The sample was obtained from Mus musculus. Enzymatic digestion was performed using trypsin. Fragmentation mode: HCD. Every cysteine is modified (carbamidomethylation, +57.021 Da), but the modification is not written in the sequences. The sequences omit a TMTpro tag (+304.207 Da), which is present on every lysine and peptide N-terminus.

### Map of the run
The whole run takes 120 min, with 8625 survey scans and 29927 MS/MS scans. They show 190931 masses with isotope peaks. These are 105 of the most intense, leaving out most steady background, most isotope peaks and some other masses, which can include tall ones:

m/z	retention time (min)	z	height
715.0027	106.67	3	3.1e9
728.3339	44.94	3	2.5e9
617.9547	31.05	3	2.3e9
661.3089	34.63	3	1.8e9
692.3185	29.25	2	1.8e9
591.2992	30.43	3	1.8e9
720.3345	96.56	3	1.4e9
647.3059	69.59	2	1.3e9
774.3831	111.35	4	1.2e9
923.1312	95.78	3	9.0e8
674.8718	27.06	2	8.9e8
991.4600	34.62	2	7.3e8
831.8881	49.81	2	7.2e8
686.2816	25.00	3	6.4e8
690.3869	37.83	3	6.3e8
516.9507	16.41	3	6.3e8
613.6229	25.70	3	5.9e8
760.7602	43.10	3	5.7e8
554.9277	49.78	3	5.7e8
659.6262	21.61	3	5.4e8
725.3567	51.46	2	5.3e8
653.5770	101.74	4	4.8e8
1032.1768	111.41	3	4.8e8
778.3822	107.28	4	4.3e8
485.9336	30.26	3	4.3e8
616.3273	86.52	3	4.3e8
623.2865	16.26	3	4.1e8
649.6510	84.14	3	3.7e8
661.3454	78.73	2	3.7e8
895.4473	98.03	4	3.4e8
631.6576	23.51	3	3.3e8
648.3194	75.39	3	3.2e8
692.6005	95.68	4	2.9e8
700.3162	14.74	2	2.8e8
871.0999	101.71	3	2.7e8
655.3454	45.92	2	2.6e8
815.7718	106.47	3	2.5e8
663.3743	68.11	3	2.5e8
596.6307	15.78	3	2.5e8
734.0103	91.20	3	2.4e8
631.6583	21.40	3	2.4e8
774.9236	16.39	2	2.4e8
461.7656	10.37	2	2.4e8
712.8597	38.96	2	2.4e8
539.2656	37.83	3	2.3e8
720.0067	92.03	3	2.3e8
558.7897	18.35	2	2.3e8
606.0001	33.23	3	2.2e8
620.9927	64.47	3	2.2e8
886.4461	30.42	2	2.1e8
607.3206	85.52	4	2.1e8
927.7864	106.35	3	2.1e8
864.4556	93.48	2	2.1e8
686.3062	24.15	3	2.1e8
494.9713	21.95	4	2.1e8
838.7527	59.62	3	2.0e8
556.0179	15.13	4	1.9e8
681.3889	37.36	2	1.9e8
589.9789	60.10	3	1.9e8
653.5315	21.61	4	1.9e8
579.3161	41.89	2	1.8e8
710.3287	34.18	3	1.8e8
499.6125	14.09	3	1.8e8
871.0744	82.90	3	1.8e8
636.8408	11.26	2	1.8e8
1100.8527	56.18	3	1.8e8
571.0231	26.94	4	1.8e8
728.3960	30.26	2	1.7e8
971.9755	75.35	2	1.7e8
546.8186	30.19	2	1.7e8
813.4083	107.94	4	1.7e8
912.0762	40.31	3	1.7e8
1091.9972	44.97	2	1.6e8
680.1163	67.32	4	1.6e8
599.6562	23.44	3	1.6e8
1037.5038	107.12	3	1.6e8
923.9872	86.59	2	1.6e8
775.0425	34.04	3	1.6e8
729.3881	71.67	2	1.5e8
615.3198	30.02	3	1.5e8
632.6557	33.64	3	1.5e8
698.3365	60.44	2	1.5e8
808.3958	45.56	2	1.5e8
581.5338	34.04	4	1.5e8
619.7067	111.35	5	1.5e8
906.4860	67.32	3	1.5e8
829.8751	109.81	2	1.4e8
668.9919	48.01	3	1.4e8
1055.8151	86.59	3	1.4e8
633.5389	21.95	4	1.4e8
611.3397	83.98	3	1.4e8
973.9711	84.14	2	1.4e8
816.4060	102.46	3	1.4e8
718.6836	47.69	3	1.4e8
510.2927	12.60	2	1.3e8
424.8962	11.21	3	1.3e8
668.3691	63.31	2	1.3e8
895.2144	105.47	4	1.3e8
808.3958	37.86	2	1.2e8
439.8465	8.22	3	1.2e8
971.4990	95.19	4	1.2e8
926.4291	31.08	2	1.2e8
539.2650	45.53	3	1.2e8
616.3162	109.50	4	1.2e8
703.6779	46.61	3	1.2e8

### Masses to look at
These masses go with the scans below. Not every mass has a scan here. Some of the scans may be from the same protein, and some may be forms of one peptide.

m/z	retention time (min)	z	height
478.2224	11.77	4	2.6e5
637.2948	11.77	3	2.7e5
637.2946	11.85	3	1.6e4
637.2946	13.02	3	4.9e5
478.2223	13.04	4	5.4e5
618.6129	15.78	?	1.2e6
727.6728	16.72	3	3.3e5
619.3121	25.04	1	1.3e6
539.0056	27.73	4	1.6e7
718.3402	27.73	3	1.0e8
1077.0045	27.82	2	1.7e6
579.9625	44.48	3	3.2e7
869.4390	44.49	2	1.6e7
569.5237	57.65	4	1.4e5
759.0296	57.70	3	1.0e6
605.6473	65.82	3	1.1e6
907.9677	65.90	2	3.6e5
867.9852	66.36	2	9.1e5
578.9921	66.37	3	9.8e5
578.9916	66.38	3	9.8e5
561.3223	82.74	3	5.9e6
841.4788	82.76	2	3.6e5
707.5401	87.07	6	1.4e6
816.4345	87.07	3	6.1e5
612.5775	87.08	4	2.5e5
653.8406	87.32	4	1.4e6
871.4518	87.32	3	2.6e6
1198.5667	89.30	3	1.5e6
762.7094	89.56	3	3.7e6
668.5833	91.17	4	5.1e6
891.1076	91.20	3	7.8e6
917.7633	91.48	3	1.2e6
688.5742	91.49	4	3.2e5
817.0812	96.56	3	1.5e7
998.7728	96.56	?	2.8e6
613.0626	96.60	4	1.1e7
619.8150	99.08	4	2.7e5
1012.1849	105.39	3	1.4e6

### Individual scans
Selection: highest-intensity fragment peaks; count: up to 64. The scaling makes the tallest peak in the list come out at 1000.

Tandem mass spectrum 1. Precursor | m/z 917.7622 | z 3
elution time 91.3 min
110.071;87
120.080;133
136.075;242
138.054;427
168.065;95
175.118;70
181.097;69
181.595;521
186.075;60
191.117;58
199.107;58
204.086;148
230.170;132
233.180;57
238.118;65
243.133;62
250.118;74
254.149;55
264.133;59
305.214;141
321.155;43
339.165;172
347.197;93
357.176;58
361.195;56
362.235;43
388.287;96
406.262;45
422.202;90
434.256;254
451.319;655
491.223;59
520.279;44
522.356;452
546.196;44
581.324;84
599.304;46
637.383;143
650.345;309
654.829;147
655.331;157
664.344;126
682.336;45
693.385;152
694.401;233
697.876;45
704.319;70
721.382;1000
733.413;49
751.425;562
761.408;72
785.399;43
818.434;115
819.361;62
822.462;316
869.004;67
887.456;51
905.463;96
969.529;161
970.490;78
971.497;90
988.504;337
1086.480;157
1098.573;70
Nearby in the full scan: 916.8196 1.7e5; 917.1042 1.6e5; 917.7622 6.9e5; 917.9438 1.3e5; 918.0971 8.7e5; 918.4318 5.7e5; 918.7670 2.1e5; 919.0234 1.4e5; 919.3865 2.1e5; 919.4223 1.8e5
Annotated peaks: 120.080 (imm. F), 181.097 (PT-H2O internal), 199.107 (PT internal), 243.133 (LE internal), 305.214 (intact tag), 357.176 (PTGT internal), 406.262 (a1), 434.256 (b1), 451.319 (y1), 522.356 (y2), 581.324 (b2), 599.304 (PTGTLE internal), 637.383 (y3), 650.345 (b3-H3PO4), 694.401 (y4), 721.382 (b4-H3PO4), 733.413 (y5-H2O), 751.425 (y5), 818.434 (b5-H3PO4), 819.361 (b4), 822.462 (y6), 905.463 (b6-H3PO4), 969.529 (y7), 1086.480 (b7-H3PO4), 1098.573 (y8)
What it could be:
1. EFS[Phospho]APST[Phospho]PTGTLEFAGGDAK [highly likely, 85%]
2. EFS[Phospho]APS[Phospho]TPTGTLEFAGGDAK [less likely, 5%]
3. EFS[Phospho]APSTPT[Phospho]GTLEFAGGDAK [less likely, 5%]
The site of the modification is ambiguous.

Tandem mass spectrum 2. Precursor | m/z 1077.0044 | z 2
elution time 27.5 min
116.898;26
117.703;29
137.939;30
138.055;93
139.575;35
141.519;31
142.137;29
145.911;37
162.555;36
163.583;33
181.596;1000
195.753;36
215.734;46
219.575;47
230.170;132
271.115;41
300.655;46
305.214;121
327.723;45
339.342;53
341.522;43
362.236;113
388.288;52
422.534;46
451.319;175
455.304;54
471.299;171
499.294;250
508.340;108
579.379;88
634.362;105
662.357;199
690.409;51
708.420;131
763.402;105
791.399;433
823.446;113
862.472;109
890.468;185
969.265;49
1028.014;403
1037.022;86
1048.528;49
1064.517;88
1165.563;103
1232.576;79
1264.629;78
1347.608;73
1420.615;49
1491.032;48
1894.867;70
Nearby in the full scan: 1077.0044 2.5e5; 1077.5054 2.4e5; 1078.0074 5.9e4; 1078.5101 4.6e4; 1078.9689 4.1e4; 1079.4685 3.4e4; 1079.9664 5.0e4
Annotated peaks: 305.214 (intact tag), 362.236 (b1), 451.319 (y1), 471.299 (a2), 499.294 (b2), 508.340 (y2), 579.379 (y3), 634.362 (a3), 662.357 (b3), 690.409 (y4-H2O), 708.420 (y4), 763.402 (a4), 791.399 (b4), 823.446 (y5), 862.472 (a5), 890.468 (b5), 1028.014 (prec-H3PO4²⁺), 1048.528 (b7), 1064.517 (y8-H3PO4), 1165.563 (y9-H3PO4), 1232.576 (b9-H3PO4), 1264.629 (y10-H3PO4), 1347.608 (b10-H3PO4)
What it could be:
1. GHYEVTGS[Phospho]DDEAGK [almost certain, 98%]

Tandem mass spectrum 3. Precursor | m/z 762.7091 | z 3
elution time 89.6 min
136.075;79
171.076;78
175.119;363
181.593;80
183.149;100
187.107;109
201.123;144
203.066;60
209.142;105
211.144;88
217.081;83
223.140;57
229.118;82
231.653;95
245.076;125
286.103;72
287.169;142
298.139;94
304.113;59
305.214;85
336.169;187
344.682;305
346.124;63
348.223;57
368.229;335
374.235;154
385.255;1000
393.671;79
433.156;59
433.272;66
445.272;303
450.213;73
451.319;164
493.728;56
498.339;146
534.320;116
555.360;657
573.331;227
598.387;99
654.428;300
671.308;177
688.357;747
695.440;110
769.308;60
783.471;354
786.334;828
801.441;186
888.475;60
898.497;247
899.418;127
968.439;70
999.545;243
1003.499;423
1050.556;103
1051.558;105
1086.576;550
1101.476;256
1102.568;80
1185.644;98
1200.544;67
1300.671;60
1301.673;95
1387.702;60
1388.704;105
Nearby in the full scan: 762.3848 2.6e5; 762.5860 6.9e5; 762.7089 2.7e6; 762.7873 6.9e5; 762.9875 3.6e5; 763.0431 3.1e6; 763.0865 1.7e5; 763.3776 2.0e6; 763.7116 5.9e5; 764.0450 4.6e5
Annotated peaks: 175.119 (y1), 183.149 (IP-CO internal), 187.107 (VS internal), 201.123 (LS internal), 203.066 (SD internal), 211.144 (IP internal), 217.081 (TD internal), 229.118 (DL internal), 245.076 (DE internal), 286.103 (STD-H2O internal), 304.113 (STD internal), 305.214 (intact tag), 346.124 (TDE internal), 368.229 (y3-NH3), 385.255 (y3), 433.156 (STDE internal), 445.272 (b2-H3PO4), 498.339 (y4), 555.360 (y5), 573.331 (b3-H3PO4), 654.428 (y6), 671.308 (b3), 688.357 (b4-H3PO4), 769.308 (b4-NH3), 783.471 (y7), 786.334 (b4), 801.441 (b5-H3PO4), 888.475 (b6-H3PO4), 898.497 (y8), 899.418 (b5), 968.439 (b6-H2O), 999.545 (y9), 1003.499 (b7-H3PO4), 1086.576 (y10), 1101.476 (b7), 1102.568 (b8-H3PO4), 1185.644 (y11), 1200.544 (b8), 1300.671 (y12), 1301.673 (y12 13C), 1387.702 (y13)
What it could be:
1. S[Phospho]AQDLSDVSTDEVGIPLR [almost certain, 99%]

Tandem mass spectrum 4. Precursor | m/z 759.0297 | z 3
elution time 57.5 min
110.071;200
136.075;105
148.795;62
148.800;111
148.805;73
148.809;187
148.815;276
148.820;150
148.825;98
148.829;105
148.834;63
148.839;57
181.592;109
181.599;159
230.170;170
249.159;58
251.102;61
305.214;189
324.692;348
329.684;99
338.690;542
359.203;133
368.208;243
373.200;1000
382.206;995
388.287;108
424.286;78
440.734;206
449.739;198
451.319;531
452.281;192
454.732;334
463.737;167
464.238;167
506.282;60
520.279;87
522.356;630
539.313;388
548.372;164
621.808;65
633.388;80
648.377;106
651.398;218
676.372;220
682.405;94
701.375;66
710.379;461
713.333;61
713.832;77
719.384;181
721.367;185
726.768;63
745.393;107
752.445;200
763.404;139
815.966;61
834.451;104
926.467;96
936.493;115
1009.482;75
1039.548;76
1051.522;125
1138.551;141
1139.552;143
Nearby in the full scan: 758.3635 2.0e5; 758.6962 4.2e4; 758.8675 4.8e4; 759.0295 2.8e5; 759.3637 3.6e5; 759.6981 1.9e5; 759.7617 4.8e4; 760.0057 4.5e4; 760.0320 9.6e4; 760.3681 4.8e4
Annotated peaks: 110.071 (imm. H), 136.075 (imm. Y), 251.102 (SY internal), 305.214 (intact tag), 329.684 (b3-H2O²⁺), 338.690 (b3²⁺), 373.200 (b4-H2O²⁺), 382.206 (b4²⁺), 424.286 (a1), 451.319 (y1), 452.281 (b1), 454.732 (b5-H2O²⁺), 463.737 (b5²⁺), 464.238 (b5²⁺ 13C), 520.279 (b6²⁺), 522.356 (y2), 539.313 (b2), 633.388 (y3-H2O), 648.377 (a3), 651.398 (y3), 676.372 (b3), 713.333 (b10-H3PO4²⁺), 713.832 (b10-H3PO4²⁺ 13C), 745.393 (b4-H2O), 752.445 (y4), 763.404 (b4), 926.467 (b5), 936.493 (y6-H3PO4), 1039.548 (b6), 1051.522 (y7-H3PO4), 1138.551 (y8-H3PO4), 1139.552 (y8-H3PO4 13C)
What it could be:
1. FSHSYLSDS[Phospho]DTEAK [highly likely, 90%]
2. FSHSYLS[Phospho]DSDTEAK [less likely, 5%]
The site of the modification is ambiguous.

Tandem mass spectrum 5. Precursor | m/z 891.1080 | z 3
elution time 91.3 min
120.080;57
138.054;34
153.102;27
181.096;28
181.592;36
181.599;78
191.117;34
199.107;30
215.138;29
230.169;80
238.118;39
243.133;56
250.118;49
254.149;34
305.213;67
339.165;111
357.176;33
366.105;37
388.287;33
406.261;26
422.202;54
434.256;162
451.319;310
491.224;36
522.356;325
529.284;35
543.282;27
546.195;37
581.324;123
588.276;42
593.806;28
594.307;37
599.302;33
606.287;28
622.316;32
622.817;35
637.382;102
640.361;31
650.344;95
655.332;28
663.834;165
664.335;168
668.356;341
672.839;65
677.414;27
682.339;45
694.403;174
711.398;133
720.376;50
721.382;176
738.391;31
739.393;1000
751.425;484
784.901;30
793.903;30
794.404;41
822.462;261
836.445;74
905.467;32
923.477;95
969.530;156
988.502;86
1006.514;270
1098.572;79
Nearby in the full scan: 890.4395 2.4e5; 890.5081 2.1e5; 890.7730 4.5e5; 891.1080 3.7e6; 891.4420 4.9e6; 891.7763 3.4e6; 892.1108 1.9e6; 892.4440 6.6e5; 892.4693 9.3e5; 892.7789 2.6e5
Relative to scan 1, this peptide measures about 79.96 Da lighter. Recurring here: that scan's y1, y2, y3, y4, y5, y6, y7 and y8. Shifted by that mass: scan 1's b4 to 739.393.
Annotated peaks: 120.080 (imm. F), 181.096 (PT-H2O internal), 199.107 (PT internal), 215.138 (TL internal), 243.133 (LE internal), 305.213 (intact tag), 357.176 (PTGT internal), 366.105 (PST[Phospho] internal), 406.261 (a1), 434.256 (b1), 451.319 (y1), 522.356 (y2), 581.324 (b2), 599.302 (PTGTLE internal), 637.382 (y3), 640.361 (a3), 650.344 (b3-H2O), 668.356 (b3), 694.403 (y4), 711.398 (a4), 721.382 (b4-H2O), 739.393 (b4), 751.425 (y5), 822.462 (y6), 836.445 (b5), 905.467 (b6-H2O), 923.477 (b6), 969.530 (y7), 1006.514 (b7-H3PO4), 1098.572 (y8)
What it could be:
1. EFSAPST[Phospho]PTGTLEFAGGDAK [more likely than not, 80%]
2. EFSAPSTPTGT[Phospho]LEFAGGDAK [less likely, 10%]
3. EFSAPSTPT[Phospho]GTLEFAGGDAK [less likely, 10%]
The site of the modification is ambiguous.

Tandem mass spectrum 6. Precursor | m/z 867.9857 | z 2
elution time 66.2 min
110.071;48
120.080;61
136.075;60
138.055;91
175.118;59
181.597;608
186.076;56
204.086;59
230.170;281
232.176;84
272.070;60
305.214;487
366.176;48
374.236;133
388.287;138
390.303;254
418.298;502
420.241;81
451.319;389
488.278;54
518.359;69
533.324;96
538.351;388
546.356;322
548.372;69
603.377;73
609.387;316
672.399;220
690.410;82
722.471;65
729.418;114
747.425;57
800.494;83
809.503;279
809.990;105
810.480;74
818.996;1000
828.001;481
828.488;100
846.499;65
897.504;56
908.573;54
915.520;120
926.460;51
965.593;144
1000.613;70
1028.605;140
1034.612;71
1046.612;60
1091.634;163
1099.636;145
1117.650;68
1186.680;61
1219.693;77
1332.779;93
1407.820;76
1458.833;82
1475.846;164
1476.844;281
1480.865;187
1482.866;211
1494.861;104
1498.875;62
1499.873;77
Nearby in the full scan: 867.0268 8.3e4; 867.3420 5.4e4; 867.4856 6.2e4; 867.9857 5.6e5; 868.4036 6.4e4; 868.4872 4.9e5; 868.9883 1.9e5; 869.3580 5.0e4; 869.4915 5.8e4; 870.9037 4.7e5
Annotated peaks: 305.214 (intact tag), 390.303 (a1), 418.298 (b1), 451.319 (y1), 518.359 (a2), 538.351 (y2), 546.356 (b2), 603.377 (b3), 609.387 (y3), 672.399 (b4-H3PO4), 722.471 (y4), 729.418 (b5-H3PO4), 809.503 (y5), 818.996 (prec-H3PO4²⁺), 828.488 (b6-H3PO4), 908.573 (y6), 915.520 (b7-H3PO4), 926.460 (b6), 965.593 (y7), 1028.605 (b8-H3PO4), 1034.612 (y8-H3PO4), 1091.634 (y9-H3PO4), 1099.636 (b9-H3PO4), 1186.680 (b10-H3PO4), 1219.693 (y10-H3PO4)
What it could be:
1. LQGS[Phospho]GVSLASK [almost certain, 99%]

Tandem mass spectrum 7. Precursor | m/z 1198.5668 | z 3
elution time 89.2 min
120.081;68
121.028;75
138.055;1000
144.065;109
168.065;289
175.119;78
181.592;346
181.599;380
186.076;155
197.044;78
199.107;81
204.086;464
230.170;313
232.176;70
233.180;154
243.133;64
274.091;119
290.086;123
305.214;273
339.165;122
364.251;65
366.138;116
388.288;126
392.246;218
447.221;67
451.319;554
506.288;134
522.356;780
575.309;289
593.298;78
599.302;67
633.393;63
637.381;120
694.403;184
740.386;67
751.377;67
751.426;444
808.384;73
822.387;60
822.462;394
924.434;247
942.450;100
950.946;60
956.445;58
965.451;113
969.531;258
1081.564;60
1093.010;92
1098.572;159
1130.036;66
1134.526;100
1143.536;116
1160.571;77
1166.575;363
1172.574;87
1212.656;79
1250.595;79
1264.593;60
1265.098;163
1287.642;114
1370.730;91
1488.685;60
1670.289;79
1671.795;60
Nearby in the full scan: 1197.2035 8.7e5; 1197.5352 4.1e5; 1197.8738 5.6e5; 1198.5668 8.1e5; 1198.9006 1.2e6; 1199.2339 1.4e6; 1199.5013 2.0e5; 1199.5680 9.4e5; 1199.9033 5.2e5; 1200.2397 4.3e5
Annotated peaks: 120.081 (imm. F), 305.214 (intact tag), 364.251 (a1), 392.246 (b1), 451.319 (y1), 506.288 (b2), 522.356 (y2), 575.309 (b3-H2O), 599.302 (PTGTLE internal), 637.381 (y3), 694.403 (y4), 740.386 (b4), 751.426 (y5), 822.387 (b12-H3PO4²⁺), 822.462 (y6), 924.434 (b6-H2O), 942.450 (b6), 969.531 (y7), 1098.572 (y8)
What it could be:
1. SNSFSDEREFS[Phospho]APSTPTGTLEFAGGDAK [about even, 40%]
2. SNSFS[Phospho]DEREFSAPSTPTGTLEFAGGDAK [less likely, 20%]
3. SNSFSDEREFSAPST[Phospho]PTGTLEFAGGDAK [less likely, 10%]
4. SNSFSDEREFSAPS[Phospho]TPTGTLEFAGGDAK [less likely, 5%]
5. anything else [less likely, 25%]
The site of the modification is ambiguous.

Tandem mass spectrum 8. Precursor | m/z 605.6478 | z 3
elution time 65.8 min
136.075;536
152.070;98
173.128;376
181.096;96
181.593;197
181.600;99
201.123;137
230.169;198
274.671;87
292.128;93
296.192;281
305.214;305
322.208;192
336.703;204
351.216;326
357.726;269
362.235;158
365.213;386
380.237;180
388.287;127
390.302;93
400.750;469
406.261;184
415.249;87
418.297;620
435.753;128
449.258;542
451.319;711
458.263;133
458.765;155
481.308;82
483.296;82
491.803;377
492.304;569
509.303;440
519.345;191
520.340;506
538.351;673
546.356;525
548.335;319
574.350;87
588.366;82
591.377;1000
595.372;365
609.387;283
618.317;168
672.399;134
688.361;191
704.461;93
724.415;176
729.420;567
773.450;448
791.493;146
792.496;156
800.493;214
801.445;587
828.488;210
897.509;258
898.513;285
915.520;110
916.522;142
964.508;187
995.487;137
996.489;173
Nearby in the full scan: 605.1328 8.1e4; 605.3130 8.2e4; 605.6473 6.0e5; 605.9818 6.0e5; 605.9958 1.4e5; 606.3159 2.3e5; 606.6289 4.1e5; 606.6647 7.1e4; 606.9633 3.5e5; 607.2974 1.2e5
Against scan 6, this peptide measures about 79.96 Da heavier. Shared peaks include that scan's b1, b2 and y1. Shifted by that mass: scan 6's y2 to 618.317.
Annotated peaks: 296.192 (y3-H3PO4²⁺), 305.214 (intact tag), 390.302 (a1), 418.297 (b1), 451.319 (y1), 520.340 (y2-H3PO4), 546.356 (b2), 591.377 (y3-H3PO4), 618.317 (y2), 672.399 (b4-H3PO4), 704.461 (y4-H3PO4), 729.420 (b5-H3PO4), 791.493 (y5-H3PO4), 828.488 (b6-H3PO4), 915.520 (b7-H3PO4), 995.487 (b7-H2O), 996.489 (b7-NH3)
What it could be:
1. LQGS[Phospho]GVSLAS[Phospho]K [almost certain, 99%]

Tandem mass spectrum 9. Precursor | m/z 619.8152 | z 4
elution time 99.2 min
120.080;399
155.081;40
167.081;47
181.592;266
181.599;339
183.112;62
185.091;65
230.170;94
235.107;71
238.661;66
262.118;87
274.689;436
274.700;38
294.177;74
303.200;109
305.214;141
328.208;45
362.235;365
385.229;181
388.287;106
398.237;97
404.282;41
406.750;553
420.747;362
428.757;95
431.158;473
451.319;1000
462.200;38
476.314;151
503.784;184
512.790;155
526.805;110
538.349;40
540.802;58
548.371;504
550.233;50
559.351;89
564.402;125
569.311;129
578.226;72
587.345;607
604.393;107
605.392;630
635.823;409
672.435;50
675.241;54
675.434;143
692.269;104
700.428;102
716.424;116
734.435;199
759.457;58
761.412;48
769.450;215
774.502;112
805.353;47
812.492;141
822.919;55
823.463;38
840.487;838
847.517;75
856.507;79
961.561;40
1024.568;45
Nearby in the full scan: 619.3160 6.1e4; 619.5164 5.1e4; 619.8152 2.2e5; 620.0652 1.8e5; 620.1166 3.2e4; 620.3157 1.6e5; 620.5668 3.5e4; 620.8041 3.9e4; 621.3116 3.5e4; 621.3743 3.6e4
Annotated peaks: 120.080 (imm. F), 155.081 (GP internal), 167.081 (PS-H2O internal), 185.091 (PS internal), 262.118 (FN internal), 274.689 (y2²⁺), 303.200 (y3²⁺), 305.214 (intact tag), 362.235 (b1), 431.158 (PSMD internal), 451.319 (y1), 548.371 (y2), 559.351 (a3), 578.226 (PSMDF internal), 587.345 (b3), 605.392 (y3), 672.435 (a4), 692.269 (PSMDFN internal), 700.428 (b4), 716.424 (y4-H2O), 734.435 (y4), 769.450 (b5-H3PO4), 840.487 (b6-H3PO4), 847.517 (y5), 961.561 (y6), 1024.568 (b8-H3PO4)
What it could be:
1. GPQIS[Phospho]APSMDFNLEGPK [almost certain, 99%]

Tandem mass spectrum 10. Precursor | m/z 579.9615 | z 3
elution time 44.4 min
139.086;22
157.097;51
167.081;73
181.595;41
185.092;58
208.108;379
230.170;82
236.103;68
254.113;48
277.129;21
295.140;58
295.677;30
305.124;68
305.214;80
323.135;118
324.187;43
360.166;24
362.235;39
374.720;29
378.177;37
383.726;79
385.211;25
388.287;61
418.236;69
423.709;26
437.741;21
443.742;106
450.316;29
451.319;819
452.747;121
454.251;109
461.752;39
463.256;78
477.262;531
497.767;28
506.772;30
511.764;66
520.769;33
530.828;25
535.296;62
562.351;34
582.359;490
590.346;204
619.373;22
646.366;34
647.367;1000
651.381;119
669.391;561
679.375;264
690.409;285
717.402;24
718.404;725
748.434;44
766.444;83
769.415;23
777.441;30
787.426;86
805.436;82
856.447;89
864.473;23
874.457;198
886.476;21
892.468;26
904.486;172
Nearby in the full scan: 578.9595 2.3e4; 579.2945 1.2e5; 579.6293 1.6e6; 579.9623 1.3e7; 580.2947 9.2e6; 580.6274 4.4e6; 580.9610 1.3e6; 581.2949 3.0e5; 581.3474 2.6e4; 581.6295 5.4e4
Annotated peaks: 157.097 (PS-CO internal), 167.081 (PS-H2O internal), 185.092 (PS internal), 305.214 (intact tag), 362.235 (b1), 374.720 (y4-H2O²⁺), 383.726 (y4²⁺), 418.236 (y5-H3PO4²⁺), 451.319 (y1), 461.752 (y6-H3PO4²⁺), 477.262 (b2), 562.351 (a3), 582.359 (y2), 590.346 (b3), 619.373 (a4), 647.367 (b4), 651.381 (y3-H2O), 669.391 (y3), 690.409 (a5), 718.404 (b5), 748.434 (y4-H2O), 766.444 (y4), 777.441 (a6), 787.426 (b6-H2O), 805.436 (b6), 874.457 (b7-H3PO4)
What it could be:
1. GDLGASS[Phospho]PSMK [highly likely, 95%]
2. GDLGASSPS[Phospho]MK [less likely, 5%]
The site of the modification is ambiguous.

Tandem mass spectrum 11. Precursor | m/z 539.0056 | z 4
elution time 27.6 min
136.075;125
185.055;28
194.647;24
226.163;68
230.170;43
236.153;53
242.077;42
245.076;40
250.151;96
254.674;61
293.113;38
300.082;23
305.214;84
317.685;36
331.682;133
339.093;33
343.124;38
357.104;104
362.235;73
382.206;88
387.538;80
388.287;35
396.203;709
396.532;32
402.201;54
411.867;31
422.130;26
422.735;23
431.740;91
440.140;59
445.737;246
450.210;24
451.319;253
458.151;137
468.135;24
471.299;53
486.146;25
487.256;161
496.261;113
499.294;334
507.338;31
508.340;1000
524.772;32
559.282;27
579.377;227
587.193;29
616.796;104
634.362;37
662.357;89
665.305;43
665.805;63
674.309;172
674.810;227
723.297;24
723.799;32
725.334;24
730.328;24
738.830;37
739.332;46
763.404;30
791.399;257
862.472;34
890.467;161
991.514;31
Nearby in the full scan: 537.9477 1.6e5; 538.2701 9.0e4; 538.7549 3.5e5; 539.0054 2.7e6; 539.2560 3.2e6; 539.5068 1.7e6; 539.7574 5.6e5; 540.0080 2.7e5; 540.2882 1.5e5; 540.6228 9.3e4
The same neutral mass as scan 2, in a different charge state and at about the same time. Shared peaks include scan 2's b1, b2, b3, b4, b5, y1, y2 and y3.
Annotated peaks: 136.075 (imm. Y), 226.163 (y1²⁺), 245.076 (DE internal), 250.151 (b2²⁺), 254.674 (y2²⁺), 293.113 (YE internal), 305.214 (intact tag), 331.682 (b3²⁺), 362.235 (b1), 396.203 (b4²⁺), 445.737 (b5²⁺), 451.319 (y1), 471.299 (a2), 487.256 (b6-H2O²⁺), 496.261 (b6²⁺), 499.294 (b2), 508.340 (y2), 524.772 (b7²⁺), 559.282 (b8-H3PO4²⁺), 579.377 (y3), 616.796 (b9-H3PO4²⁺), 634.362 (a3), 662.357 (b3), 674.309 (b10-H3PO4²⁺), 674.810 (b10-H3PO4²⁺ 13C), 723.297 (b10²⁺), 723.799 (b10²⁺ 13C), 738.830 (b11-H3PO4²⁺), 739.332 (b11-H3PO4²⁺ 13C), 763.404 (a4), 791.399 (b4), 862.472 (a5), 890.467 (b5), 991.514 (b6)
What it could be:
1. GHYEVTGS[Phospho]DDEAGK [almost certain, 98%]

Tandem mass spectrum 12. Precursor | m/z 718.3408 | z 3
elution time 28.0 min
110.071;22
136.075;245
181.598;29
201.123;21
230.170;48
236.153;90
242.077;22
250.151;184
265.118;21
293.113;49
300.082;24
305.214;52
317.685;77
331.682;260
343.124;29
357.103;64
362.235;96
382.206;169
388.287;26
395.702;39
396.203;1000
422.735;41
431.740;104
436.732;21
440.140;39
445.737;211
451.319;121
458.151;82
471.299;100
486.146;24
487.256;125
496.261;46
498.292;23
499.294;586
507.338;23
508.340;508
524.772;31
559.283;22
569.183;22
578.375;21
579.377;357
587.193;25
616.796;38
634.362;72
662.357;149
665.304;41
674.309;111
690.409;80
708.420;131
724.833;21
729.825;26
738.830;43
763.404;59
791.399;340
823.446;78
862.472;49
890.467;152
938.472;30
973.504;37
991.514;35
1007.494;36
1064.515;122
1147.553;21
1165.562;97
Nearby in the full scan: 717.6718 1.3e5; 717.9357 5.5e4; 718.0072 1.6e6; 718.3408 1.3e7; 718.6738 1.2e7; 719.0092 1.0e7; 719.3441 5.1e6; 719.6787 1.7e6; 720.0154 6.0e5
The same neutral mass as scan 2, at another charge. Shared peaks include that scan's b3, b4, b5, y1, y2, y3, y4 and y5.
Annotated peaks: 110.071 (imm. H), 136.075 (imm. Y), 201.123 (VT internal), 250.151 (b2²⁺), 265.118 (YE-CO internal), 293.113 (YE internal), 305.214 (intact tag), 331.682 (b3²⁺), 362.235 (b1), 396.203 (b4²⁺), 436.732 (b5-H2O²⁺), 445.737 (b5²⁺), 451.319 (y1), 471.299 (a2), 487.256 (b6-H2O²⁺), 496.261 (b6²⁺), 499.294 (b2), 508.340 (y2), 524.772 (b7²⁺), 559.283 (b8-H3PO4²⁺), 579.377 (y3), 616.796 (b9-H3PO4²⁺), 634.362 (a3), 662.357 (b3), 674.309 (b10-H3PO4²⁺), 690.409 (y4-H2O), 708.420 (y4), 738.830 (b11-H3PO4²⁺), 763.404 (a4), 791.399 (b4), 823.446 (y5), 862.472 (a5), 890.467 (b5), 938.472 (y6), 973.504 (b6-H2O), 991.514 (b6), 1007.494 (y7-H3PO4), 1064.515 (y8-H3PO4), 1165.562 (y9-H3PO4)
What it could be:
1. GHYEVTGS[Phospho]DDEAGK [almost certain, 99%]

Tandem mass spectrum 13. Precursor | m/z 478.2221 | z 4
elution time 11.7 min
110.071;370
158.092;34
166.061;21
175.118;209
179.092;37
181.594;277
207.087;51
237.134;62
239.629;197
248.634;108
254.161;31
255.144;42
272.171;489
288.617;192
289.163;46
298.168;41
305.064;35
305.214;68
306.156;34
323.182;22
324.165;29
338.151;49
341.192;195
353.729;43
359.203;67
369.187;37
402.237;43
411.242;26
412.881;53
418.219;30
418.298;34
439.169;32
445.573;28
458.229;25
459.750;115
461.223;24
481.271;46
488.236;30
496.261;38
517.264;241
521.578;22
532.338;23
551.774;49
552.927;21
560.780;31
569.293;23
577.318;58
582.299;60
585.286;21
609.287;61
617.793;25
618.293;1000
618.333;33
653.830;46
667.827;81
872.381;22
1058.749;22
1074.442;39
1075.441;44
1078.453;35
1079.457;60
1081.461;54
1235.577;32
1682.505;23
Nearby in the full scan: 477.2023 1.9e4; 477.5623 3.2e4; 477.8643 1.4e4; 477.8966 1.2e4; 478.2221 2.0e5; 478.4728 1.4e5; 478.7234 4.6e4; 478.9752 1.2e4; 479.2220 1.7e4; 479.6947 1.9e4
Annotated peaks: 110.071 (imm. H), 158.092 (y1-NH3), 175.118 (y1), 237.134 (VH internal), 239.629 (y4-H3PO4²⁺), 254.161 (y2-H2O), 255.144 (y2-NH3), 272.171 (y2), 288.617 (y4²⁺), 289.163 (y5-H3PO4²⁺), 305.064 (HS[Phospho] internal), 305.214 (intact tag), 338.151 (y5²⁺), 341.192 (y3-H3PO4), 402.237 (b4²⁺), 418.298 (b1), 439.169 (y3), 459.750 (b5²⁺), 517.264 (b6²⁺), 532.338 (b2), 551.774 (b7-H2O²⁺), 560.780 (b7²⁺), 577.318 (y5-H3PO4), 609.287 (b8-H2O²⁺), 618.293 (b8²⁺), 667.827 (b9²⁺), 1235.577 (b8)
What it could be:
1. LNRDDDSDVHS[Phospho]PR [almost certain, 99%]

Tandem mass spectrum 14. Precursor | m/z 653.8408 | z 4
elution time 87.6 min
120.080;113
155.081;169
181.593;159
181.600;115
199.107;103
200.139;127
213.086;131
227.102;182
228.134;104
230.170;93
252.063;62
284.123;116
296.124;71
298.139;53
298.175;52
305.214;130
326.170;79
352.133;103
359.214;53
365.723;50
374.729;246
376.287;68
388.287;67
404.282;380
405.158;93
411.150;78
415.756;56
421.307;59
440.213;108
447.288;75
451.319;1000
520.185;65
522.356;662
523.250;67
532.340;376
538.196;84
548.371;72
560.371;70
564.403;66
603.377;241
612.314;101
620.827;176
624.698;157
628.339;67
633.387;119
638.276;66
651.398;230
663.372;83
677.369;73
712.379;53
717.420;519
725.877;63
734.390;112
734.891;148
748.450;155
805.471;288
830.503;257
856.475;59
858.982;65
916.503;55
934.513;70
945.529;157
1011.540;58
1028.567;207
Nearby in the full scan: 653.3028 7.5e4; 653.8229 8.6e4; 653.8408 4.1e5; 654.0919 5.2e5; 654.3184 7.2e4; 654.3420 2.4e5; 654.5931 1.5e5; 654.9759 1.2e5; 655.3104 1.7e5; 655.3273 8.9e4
Annotated peaks: 155.081 (GP internal), 199.107 (PE-CO internal), 200.139 (NL-CO internal), 213.086 (PD internal), 227.102 (PE internal), 228.134 (NL internal), 284.123 (EGP internal), 298.139 (PEA internal), 305.214 (intact tag), 326.170 (PDI internal), 365.723 (y4-H2O²⁺), 374.729 (y4²⁺), 376.287 (a1), 404.282 (b1), 440.213 (PDIN internal), 451.319 (y1), 522.356 (y2), 532.340 (b2), 603.377 (b3), 633.387 (y3-H2O), 651.398 (y3), 717.420 (b4), 748.450 (y4), 805.471 (y5), 830.503 (b5), 916.503 (y6-H2O), 934.513 (y6), 945.529 (b6), 1028.567 (b7-H3PO4)
What it could be:
1. VQANLDT[Phospho]PDINIEGPEAK [almost certain, 99%]

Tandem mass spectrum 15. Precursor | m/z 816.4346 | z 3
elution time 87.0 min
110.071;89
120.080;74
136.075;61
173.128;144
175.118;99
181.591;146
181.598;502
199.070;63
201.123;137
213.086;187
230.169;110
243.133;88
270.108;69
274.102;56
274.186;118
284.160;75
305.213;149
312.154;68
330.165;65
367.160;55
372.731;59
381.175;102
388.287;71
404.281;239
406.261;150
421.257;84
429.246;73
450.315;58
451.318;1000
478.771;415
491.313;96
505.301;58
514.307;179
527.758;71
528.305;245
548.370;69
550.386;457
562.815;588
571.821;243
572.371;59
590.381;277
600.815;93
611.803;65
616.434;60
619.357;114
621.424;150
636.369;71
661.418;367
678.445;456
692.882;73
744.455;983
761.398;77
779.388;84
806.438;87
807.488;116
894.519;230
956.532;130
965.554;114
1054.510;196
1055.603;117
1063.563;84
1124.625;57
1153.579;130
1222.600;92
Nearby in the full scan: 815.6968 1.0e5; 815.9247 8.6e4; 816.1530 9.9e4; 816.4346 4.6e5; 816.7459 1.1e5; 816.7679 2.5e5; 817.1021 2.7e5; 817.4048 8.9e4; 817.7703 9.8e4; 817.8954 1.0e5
Annotated peaks: 173.128 (SL-CO internal), 201.123 (SL internal), 213.086 (PD internal), 243.133 (LE internal), 274.102 (SEG internal), 305.213 (intact tag), 312.154 (PDV internal), 330.165 (SLE internal), 404.281 (b1), 451.318 (y1), 491.313 (b2), 550.386 (y2), 572.371 (b3-H2O), 590.381 (b3), 621.424 (y3), 661.418 (b4), 678.445 (y4), 744.455 (b5-H3PO4), 807.488 (y5), 894.519 (y6), 956.532 (b7-H3PO4), 965.554 (y7), 1054.510 (b7), 1055.603 (b8-H3PO4), 1153.579 (b8), 1222.600 (b9-H2O)
What it could be:
1. VSVAT[Phospho]PDVSLEASEGAVK [almost certain, 99%]

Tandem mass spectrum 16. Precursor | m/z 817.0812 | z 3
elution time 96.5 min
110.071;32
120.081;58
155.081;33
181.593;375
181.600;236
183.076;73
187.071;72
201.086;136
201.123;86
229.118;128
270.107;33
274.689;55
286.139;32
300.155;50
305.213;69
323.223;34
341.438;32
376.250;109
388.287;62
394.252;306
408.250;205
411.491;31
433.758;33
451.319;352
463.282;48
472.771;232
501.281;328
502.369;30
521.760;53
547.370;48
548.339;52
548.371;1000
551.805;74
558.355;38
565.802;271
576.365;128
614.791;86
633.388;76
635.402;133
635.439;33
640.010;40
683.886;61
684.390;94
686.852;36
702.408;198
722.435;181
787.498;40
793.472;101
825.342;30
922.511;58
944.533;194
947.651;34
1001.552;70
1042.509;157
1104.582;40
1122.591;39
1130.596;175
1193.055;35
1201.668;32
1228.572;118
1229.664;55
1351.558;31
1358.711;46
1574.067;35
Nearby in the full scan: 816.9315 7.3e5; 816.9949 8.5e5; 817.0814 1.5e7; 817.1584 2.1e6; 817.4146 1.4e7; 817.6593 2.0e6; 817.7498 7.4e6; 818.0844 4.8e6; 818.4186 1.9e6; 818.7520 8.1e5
Annotated peaks: 183.076 (EA-H2O internal), 187.071 (EG internal), 201.086 (EA internal), 201.123 (SL internal), 229.118 (EV internal), 274.689 (y2²⁺), 286.139 (GEV internal), 300.155 (LEG internal), 305.213 (intact tag), 376.250 (b1), 451.319 (y1), 463.282 (b2), 548.371 (y2), 558.355 (b3-H2O), 576.365 (b3), 633.388 (b4), 635.402 (y3), 702.408 (b5-H3PO4), 722.435 (y4), 793.472 (y5), 922.511 (y6), 944.533 (b7-H3PO4), 1001.552 (b8-H3PO4), 1042.509 (b7), 1104.582 (y8-H2O), 1122.591 (y8), 1130.596 (b9-H3PO4), 1228.572 (b9), 1229.664 (b10-H3PO4), 1358.711 (b11-H3PO4)
What it could be:
1. ASLGS[Phospho]LEGEVEAEASSPK [almost certain, 99%]

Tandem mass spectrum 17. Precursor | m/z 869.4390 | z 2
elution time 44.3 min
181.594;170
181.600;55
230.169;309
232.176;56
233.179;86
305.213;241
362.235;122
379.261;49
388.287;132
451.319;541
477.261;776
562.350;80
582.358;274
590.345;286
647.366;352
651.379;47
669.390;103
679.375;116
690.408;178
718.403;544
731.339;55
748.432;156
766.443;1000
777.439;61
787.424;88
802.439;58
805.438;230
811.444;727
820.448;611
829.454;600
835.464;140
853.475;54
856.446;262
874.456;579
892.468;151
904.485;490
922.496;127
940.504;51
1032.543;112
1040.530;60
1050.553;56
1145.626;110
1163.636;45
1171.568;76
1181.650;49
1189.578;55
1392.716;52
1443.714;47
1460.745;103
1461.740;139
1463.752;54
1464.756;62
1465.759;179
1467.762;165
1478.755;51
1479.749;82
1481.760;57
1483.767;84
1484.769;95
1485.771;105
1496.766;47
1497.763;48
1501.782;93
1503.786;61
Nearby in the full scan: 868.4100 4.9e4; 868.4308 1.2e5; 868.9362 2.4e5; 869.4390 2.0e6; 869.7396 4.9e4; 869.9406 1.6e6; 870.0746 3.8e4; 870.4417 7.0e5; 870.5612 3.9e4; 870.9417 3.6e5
The same neutral mass as scan 10, at another charge and at about the same time. Shared peaks include scan 10's b3, b4, b5, b6, y1, y2, y3 and y4.
Annotated peaks: 305.213 (intact tag), 362.235 (b1), 451.319 (y1), 477.261 (b2), 562.350 (a3), 582.358 (y2), 590.345 (b3), 647.366 (b4), 651.379 (y3-H2O), 669.390 (y3), 690.408 (a5), 718.403 (b5), 748.432 (y4-H2O), 766.443 (y4), 777.439 (a6), 787.424 (b6-H2O), 805.438 (b6), 820.448 (prec-H3PO4²⁺), 835.464 (y5-H3PO4), 874.456 (b7-H3PO4), 922.496 (y6-H3PO4), 1050.553 (y8-H3PO4), 1163.636 (y9-H3PO4), 1189.578 (b10-H3PO4)
What it could be:
1. GDLGASS[Phospho]PSMK [highly likely, 95%]

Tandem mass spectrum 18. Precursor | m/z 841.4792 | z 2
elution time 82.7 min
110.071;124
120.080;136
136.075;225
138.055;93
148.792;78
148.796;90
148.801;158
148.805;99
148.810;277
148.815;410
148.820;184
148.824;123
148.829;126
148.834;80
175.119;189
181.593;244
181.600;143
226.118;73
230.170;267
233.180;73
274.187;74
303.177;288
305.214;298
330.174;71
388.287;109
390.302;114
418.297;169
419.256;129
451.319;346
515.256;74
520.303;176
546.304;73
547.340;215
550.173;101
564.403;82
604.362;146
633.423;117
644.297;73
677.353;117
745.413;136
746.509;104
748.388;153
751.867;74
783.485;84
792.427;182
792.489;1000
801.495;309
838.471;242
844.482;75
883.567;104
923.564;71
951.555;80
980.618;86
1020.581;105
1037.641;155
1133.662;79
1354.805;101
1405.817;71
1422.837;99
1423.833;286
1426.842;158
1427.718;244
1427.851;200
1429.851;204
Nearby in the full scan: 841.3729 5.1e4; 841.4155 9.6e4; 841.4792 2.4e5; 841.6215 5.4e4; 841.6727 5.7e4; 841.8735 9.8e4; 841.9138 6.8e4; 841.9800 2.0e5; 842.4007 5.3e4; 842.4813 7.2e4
Annotated peaks: 110.071 (imm. H), 305.214 (intact tag), 390.302 (a1), 418.297 (b1), 451.319 (y1), 547.340 (b2), 564.403 (y2), 604.362 (b3), 633.423 (y3-H3PO4), 746.509 (y4-H3PO4), 792.489 (prec-H3PO4²⁺), 838.471 (b5), 844.482 (y4), 883.567 (y5-H3PO4), 923.564 (a6), 951.555 (b6), 980.618 (y6-H3PO4), 1020.581 (b7-H3PO4), 1037.641 (y7-H3PO4), 1133.662 (b8-H3PO4)
What it could be:
1. LEGPHLS[Phospho]LK [almost certain, 99%]

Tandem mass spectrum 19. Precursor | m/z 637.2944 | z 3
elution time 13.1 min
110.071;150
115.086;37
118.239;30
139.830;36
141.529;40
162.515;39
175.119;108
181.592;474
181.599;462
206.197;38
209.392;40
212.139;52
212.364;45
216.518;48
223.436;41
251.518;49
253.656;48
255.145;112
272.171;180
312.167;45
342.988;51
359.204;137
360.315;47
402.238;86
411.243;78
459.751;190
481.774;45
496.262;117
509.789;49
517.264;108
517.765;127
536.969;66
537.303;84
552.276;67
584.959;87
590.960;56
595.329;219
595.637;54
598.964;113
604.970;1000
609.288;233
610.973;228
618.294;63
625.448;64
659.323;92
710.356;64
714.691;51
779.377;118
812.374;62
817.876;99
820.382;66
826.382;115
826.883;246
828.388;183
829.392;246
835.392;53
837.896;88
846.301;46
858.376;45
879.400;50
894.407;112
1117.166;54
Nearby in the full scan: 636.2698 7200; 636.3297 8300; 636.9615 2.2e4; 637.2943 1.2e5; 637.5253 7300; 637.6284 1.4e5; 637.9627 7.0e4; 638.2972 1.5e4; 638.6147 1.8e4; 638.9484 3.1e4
Same neutral mass as scan 13, in a different charge state. A modification may sit on another residue here, which would move the fragments between the two sites. The peaks in common include that scan's b4²⁺, b5²⁺, b6²⁺, y1 and y2.
Annotated peaks: 110.071 (imm. H), 175.119 (y1), 255.145 (y2-NH3), 272.171 (y2), 359.204 (y3), 402.238 (b4²⁺), 459.751 (b5²⁺), 496.262 (y4), 517.264 (b6²⁺), 517.765 (b6²⁺ 13C), 595.329 (y5), 609.288 (b8-H3PO4²⁺), 710.356 (y6), 779.377 (y7-H3PO4), 894.407 (y8-H3PO4)
What it could be:
1. LNRDDDS[Phospho]DVHSPR [almost certain, 99%]

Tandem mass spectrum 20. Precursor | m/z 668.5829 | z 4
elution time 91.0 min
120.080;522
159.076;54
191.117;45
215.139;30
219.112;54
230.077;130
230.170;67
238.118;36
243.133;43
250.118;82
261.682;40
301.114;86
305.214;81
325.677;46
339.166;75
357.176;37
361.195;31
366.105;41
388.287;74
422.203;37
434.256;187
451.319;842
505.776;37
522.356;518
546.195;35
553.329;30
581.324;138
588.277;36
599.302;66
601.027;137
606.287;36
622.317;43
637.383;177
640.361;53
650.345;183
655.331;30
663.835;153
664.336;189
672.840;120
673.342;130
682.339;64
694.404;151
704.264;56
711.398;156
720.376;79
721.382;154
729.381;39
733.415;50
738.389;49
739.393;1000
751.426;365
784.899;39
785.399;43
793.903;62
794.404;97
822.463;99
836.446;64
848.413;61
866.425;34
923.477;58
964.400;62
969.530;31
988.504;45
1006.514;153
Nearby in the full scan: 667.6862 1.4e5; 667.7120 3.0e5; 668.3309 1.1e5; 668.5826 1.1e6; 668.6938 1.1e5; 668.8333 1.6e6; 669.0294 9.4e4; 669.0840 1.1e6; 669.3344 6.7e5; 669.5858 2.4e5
Compared with scan 1, the neutral mass is about 79.96 Da lighter. The peaks in common include that scan's b2, y1, y2, y3, y4, y5, y6 and y7. Moved by the same mass: scan 1's b4 to 739.393.
Annotated peaks: 120.080 (imm. F), 159.076 (SA internal), 191.117 (FA-CO internal), 215.139 (TL internal), 219.112 (FA internal), 230.077 (GGD internal), 243.133 (LE internal), 261.682 (y2²⁺), 301.114 (AGGD internal), 305.214 (intact tag), 357.176 (PTGT internal), 366.105 (PST[Phospho] internal), 434.256 (b1), 451.319 (y1), 522.356 (y2), 553.329 (a2), 581.324 (b2), 599.302 (PTGTLE internal), 637.383 (y3), 640.361 (a3), 650.345 (b3-H2O), 694.404 (y4), 711.398 (a4), 721.382 (b4-H2O), 733.415 (y5-H2O), 739.393 (b4), 751.426 (y5), 822.463 (y6), 836.446 (b5), 923.477 (b6), 969.530 (y7), 1006.514 (b7-H3PO4)
What it could be:
1. EFSAPST[Phospho]PTGTLEFAGGDAK [more likely than not, 75%]
2. EFSAPSTPTGT[Phospho]LEFAGGDAK [less likely, 10%]
3. EFSAPSTPT[Phospho]GTLEFAGGDAK [less likely, 10%]
The site of the modification is ambiguous.

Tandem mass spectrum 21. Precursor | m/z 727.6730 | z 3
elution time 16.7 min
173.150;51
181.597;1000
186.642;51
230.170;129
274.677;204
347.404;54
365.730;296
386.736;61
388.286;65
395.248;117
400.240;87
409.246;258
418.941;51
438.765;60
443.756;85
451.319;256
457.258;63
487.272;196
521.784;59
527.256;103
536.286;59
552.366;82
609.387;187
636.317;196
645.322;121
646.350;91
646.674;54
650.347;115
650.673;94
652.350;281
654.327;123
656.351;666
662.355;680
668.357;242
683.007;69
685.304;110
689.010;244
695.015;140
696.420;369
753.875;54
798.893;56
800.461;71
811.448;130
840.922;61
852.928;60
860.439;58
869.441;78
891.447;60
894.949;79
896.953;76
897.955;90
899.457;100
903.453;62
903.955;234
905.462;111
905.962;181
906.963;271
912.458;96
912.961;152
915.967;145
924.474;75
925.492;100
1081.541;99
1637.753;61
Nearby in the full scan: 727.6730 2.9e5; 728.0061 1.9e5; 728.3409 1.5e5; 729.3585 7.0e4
Annotated peaks: 274.677 (b2²⁺), 365.730 (b4-H3PO4²⁺), 409.246 (b5-H3PO4²⁺), 451.319 (y1), 552.366 (y2), 609.387 (y3), 695.015 (prec-H3PO4³⁺), 696.420 (y4), 811.448 (y5), 925.492 (y6), 1081.541 (y8-H3PO4)
What it could be:
1. SRLS[Phospho]SSSS[Phospho]NDSGTK [about even, 40%]
2. SRLS[Phospho]SSS[Phospho]SNDSGTK [less likely, 30%]
3. SRLS[Phospho]SS[Phospho]SSNDSGTK [less likely, 15%]
4. anything else [less likely, 15%]
The site of the modification is ambiguous.

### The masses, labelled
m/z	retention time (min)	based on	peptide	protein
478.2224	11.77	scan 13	LNRDDDSDVHS[Phospho]PR	Sorbs1
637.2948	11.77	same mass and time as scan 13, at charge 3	LNRDDDSDVHS[Phospho]PR	Sorbs1
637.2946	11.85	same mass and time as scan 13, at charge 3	LNRDDDSDVHS[Phospho]PR	Sorbs1
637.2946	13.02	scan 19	LNRDDDS[Phospho]DVHSPR	Sorbs1
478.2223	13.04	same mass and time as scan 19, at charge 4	LNRDDDS[Phospho]DVHSPR	Sorbs1
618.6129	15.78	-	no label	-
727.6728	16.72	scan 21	SRLS[Phospho]SSSS[Phospho]NDSGTK (site uncertain)	Ahnak
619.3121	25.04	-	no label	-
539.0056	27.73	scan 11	GHYEVTGS[Phospho]DDEAGK	Ahnak
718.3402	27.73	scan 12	GHYEVTGS[Phospho]DDEAGK	Ahnak
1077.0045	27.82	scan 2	GHYEVTGS[Phospho]DDEAGK	Ahnak
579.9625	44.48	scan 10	GDLGASS[Phospho]PSMK (site uncertain)	Ahnak
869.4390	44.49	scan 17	GDLGASS[Phospho]PSMK	Ahnak
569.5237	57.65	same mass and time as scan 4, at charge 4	FSHSYLSDS[Phospho]DTEAK (site uncertain)	Myo18a
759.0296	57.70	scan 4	FSHSYLSDS[Phospho]DTEAK (site uncertain)	Myo18a
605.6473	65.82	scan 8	LQGS[Phospho]GVSLAS[Phospho]K	Ahnak
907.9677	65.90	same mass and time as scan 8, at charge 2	LQGS[Phospho]GVSLAS[Phospho]K	Ahnak
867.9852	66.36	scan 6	LQGS[Phospho]GVSLASK	Ahnak
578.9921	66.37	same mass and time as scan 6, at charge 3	LQGS[Phospho]GVSLASK	Ahnak
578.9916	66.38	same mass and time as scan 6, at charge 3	LQGS[Phospho]GVSLASK	Ahnak
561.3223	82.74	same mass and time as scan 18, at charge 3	LEGPHLS[Phospho]LK	Ahnak
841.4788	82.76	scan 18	LEGPHLS[Phospho]LK	Ahnak
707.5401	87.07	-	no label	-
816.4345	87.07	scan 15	VSVAT[Phospho]PDVSLEASEGAVK	Ahnak
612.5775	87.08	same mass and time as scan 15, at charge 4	VSVAT[Phospho]PDVSLEASEGAVK	Ahnak
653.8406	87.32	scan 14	VQANLDT[Phospho]PDINIEGPEAK	Ahnak
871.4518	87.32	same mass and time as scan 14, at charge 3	VQANLDT[Phospho]PDINIEGPEAK	Ahnak
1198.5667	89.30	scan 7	SNSFSDEREFS[Phospho]APSTPTGTLEFAGGDAK (only a guess)	Ahnak, if the peptide is right
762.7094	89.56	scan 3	S[Phospho]AQDLSDVSTDEVGIPLR	Sorbs1
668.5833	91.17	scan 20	EFSAPST[Phospho]PTGTLEFAGGDAK (site uncertain)	Ahnak
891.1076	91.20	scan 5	EFSAPST[Phospho]PTGTLEFAGGDAK (site uncertain)	Ahnak
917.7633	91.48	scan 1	EFS[Phospho]APST[Phospho]PTGTLEFAGGDAK (site uncertain)	Ahnak
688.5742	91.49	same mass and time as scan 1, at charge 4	EFS[Phospho]APST[Phospho]PTGTLEFAGGDAK (site uncertain)	Ahnak
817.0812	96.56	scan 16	ASLGS[Phospho]LEGEVEAEASSPK	Ahnak
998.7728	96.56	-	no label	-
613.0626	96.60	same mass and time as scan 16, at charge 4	ASLGS[Phospho]LEGEVEAEASSPK	Ahnak
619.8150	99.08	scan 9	GPQIS[Phospho]APSMDFNLEGPK	Ahnak
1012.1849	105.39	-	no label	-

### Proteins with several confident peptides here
- Scans 1, 2, 5, 6, 8, 9, 10, 11, 12, 14, 15, 16, 17, 18, 20 and 21: 10 peptides of AHNAK nucleoprotein (Ahnak, E9Q616). These scans cover residues 4944-4961, 5053-5061, 5093-5103, 5165-5182, 5224-5240, 5521-5538, 5561-5580, 5600-5624 and 5626-5639 of its 5656 residues. Scan 7 may belong here too.
- Scans 3, 13 and 19: 2 peptides of Sorbin and SH3 domain-containing protein 1 (Sorbs1, Q62417). These scans cover residues 204-221 and 240-252 of its 1290 residues.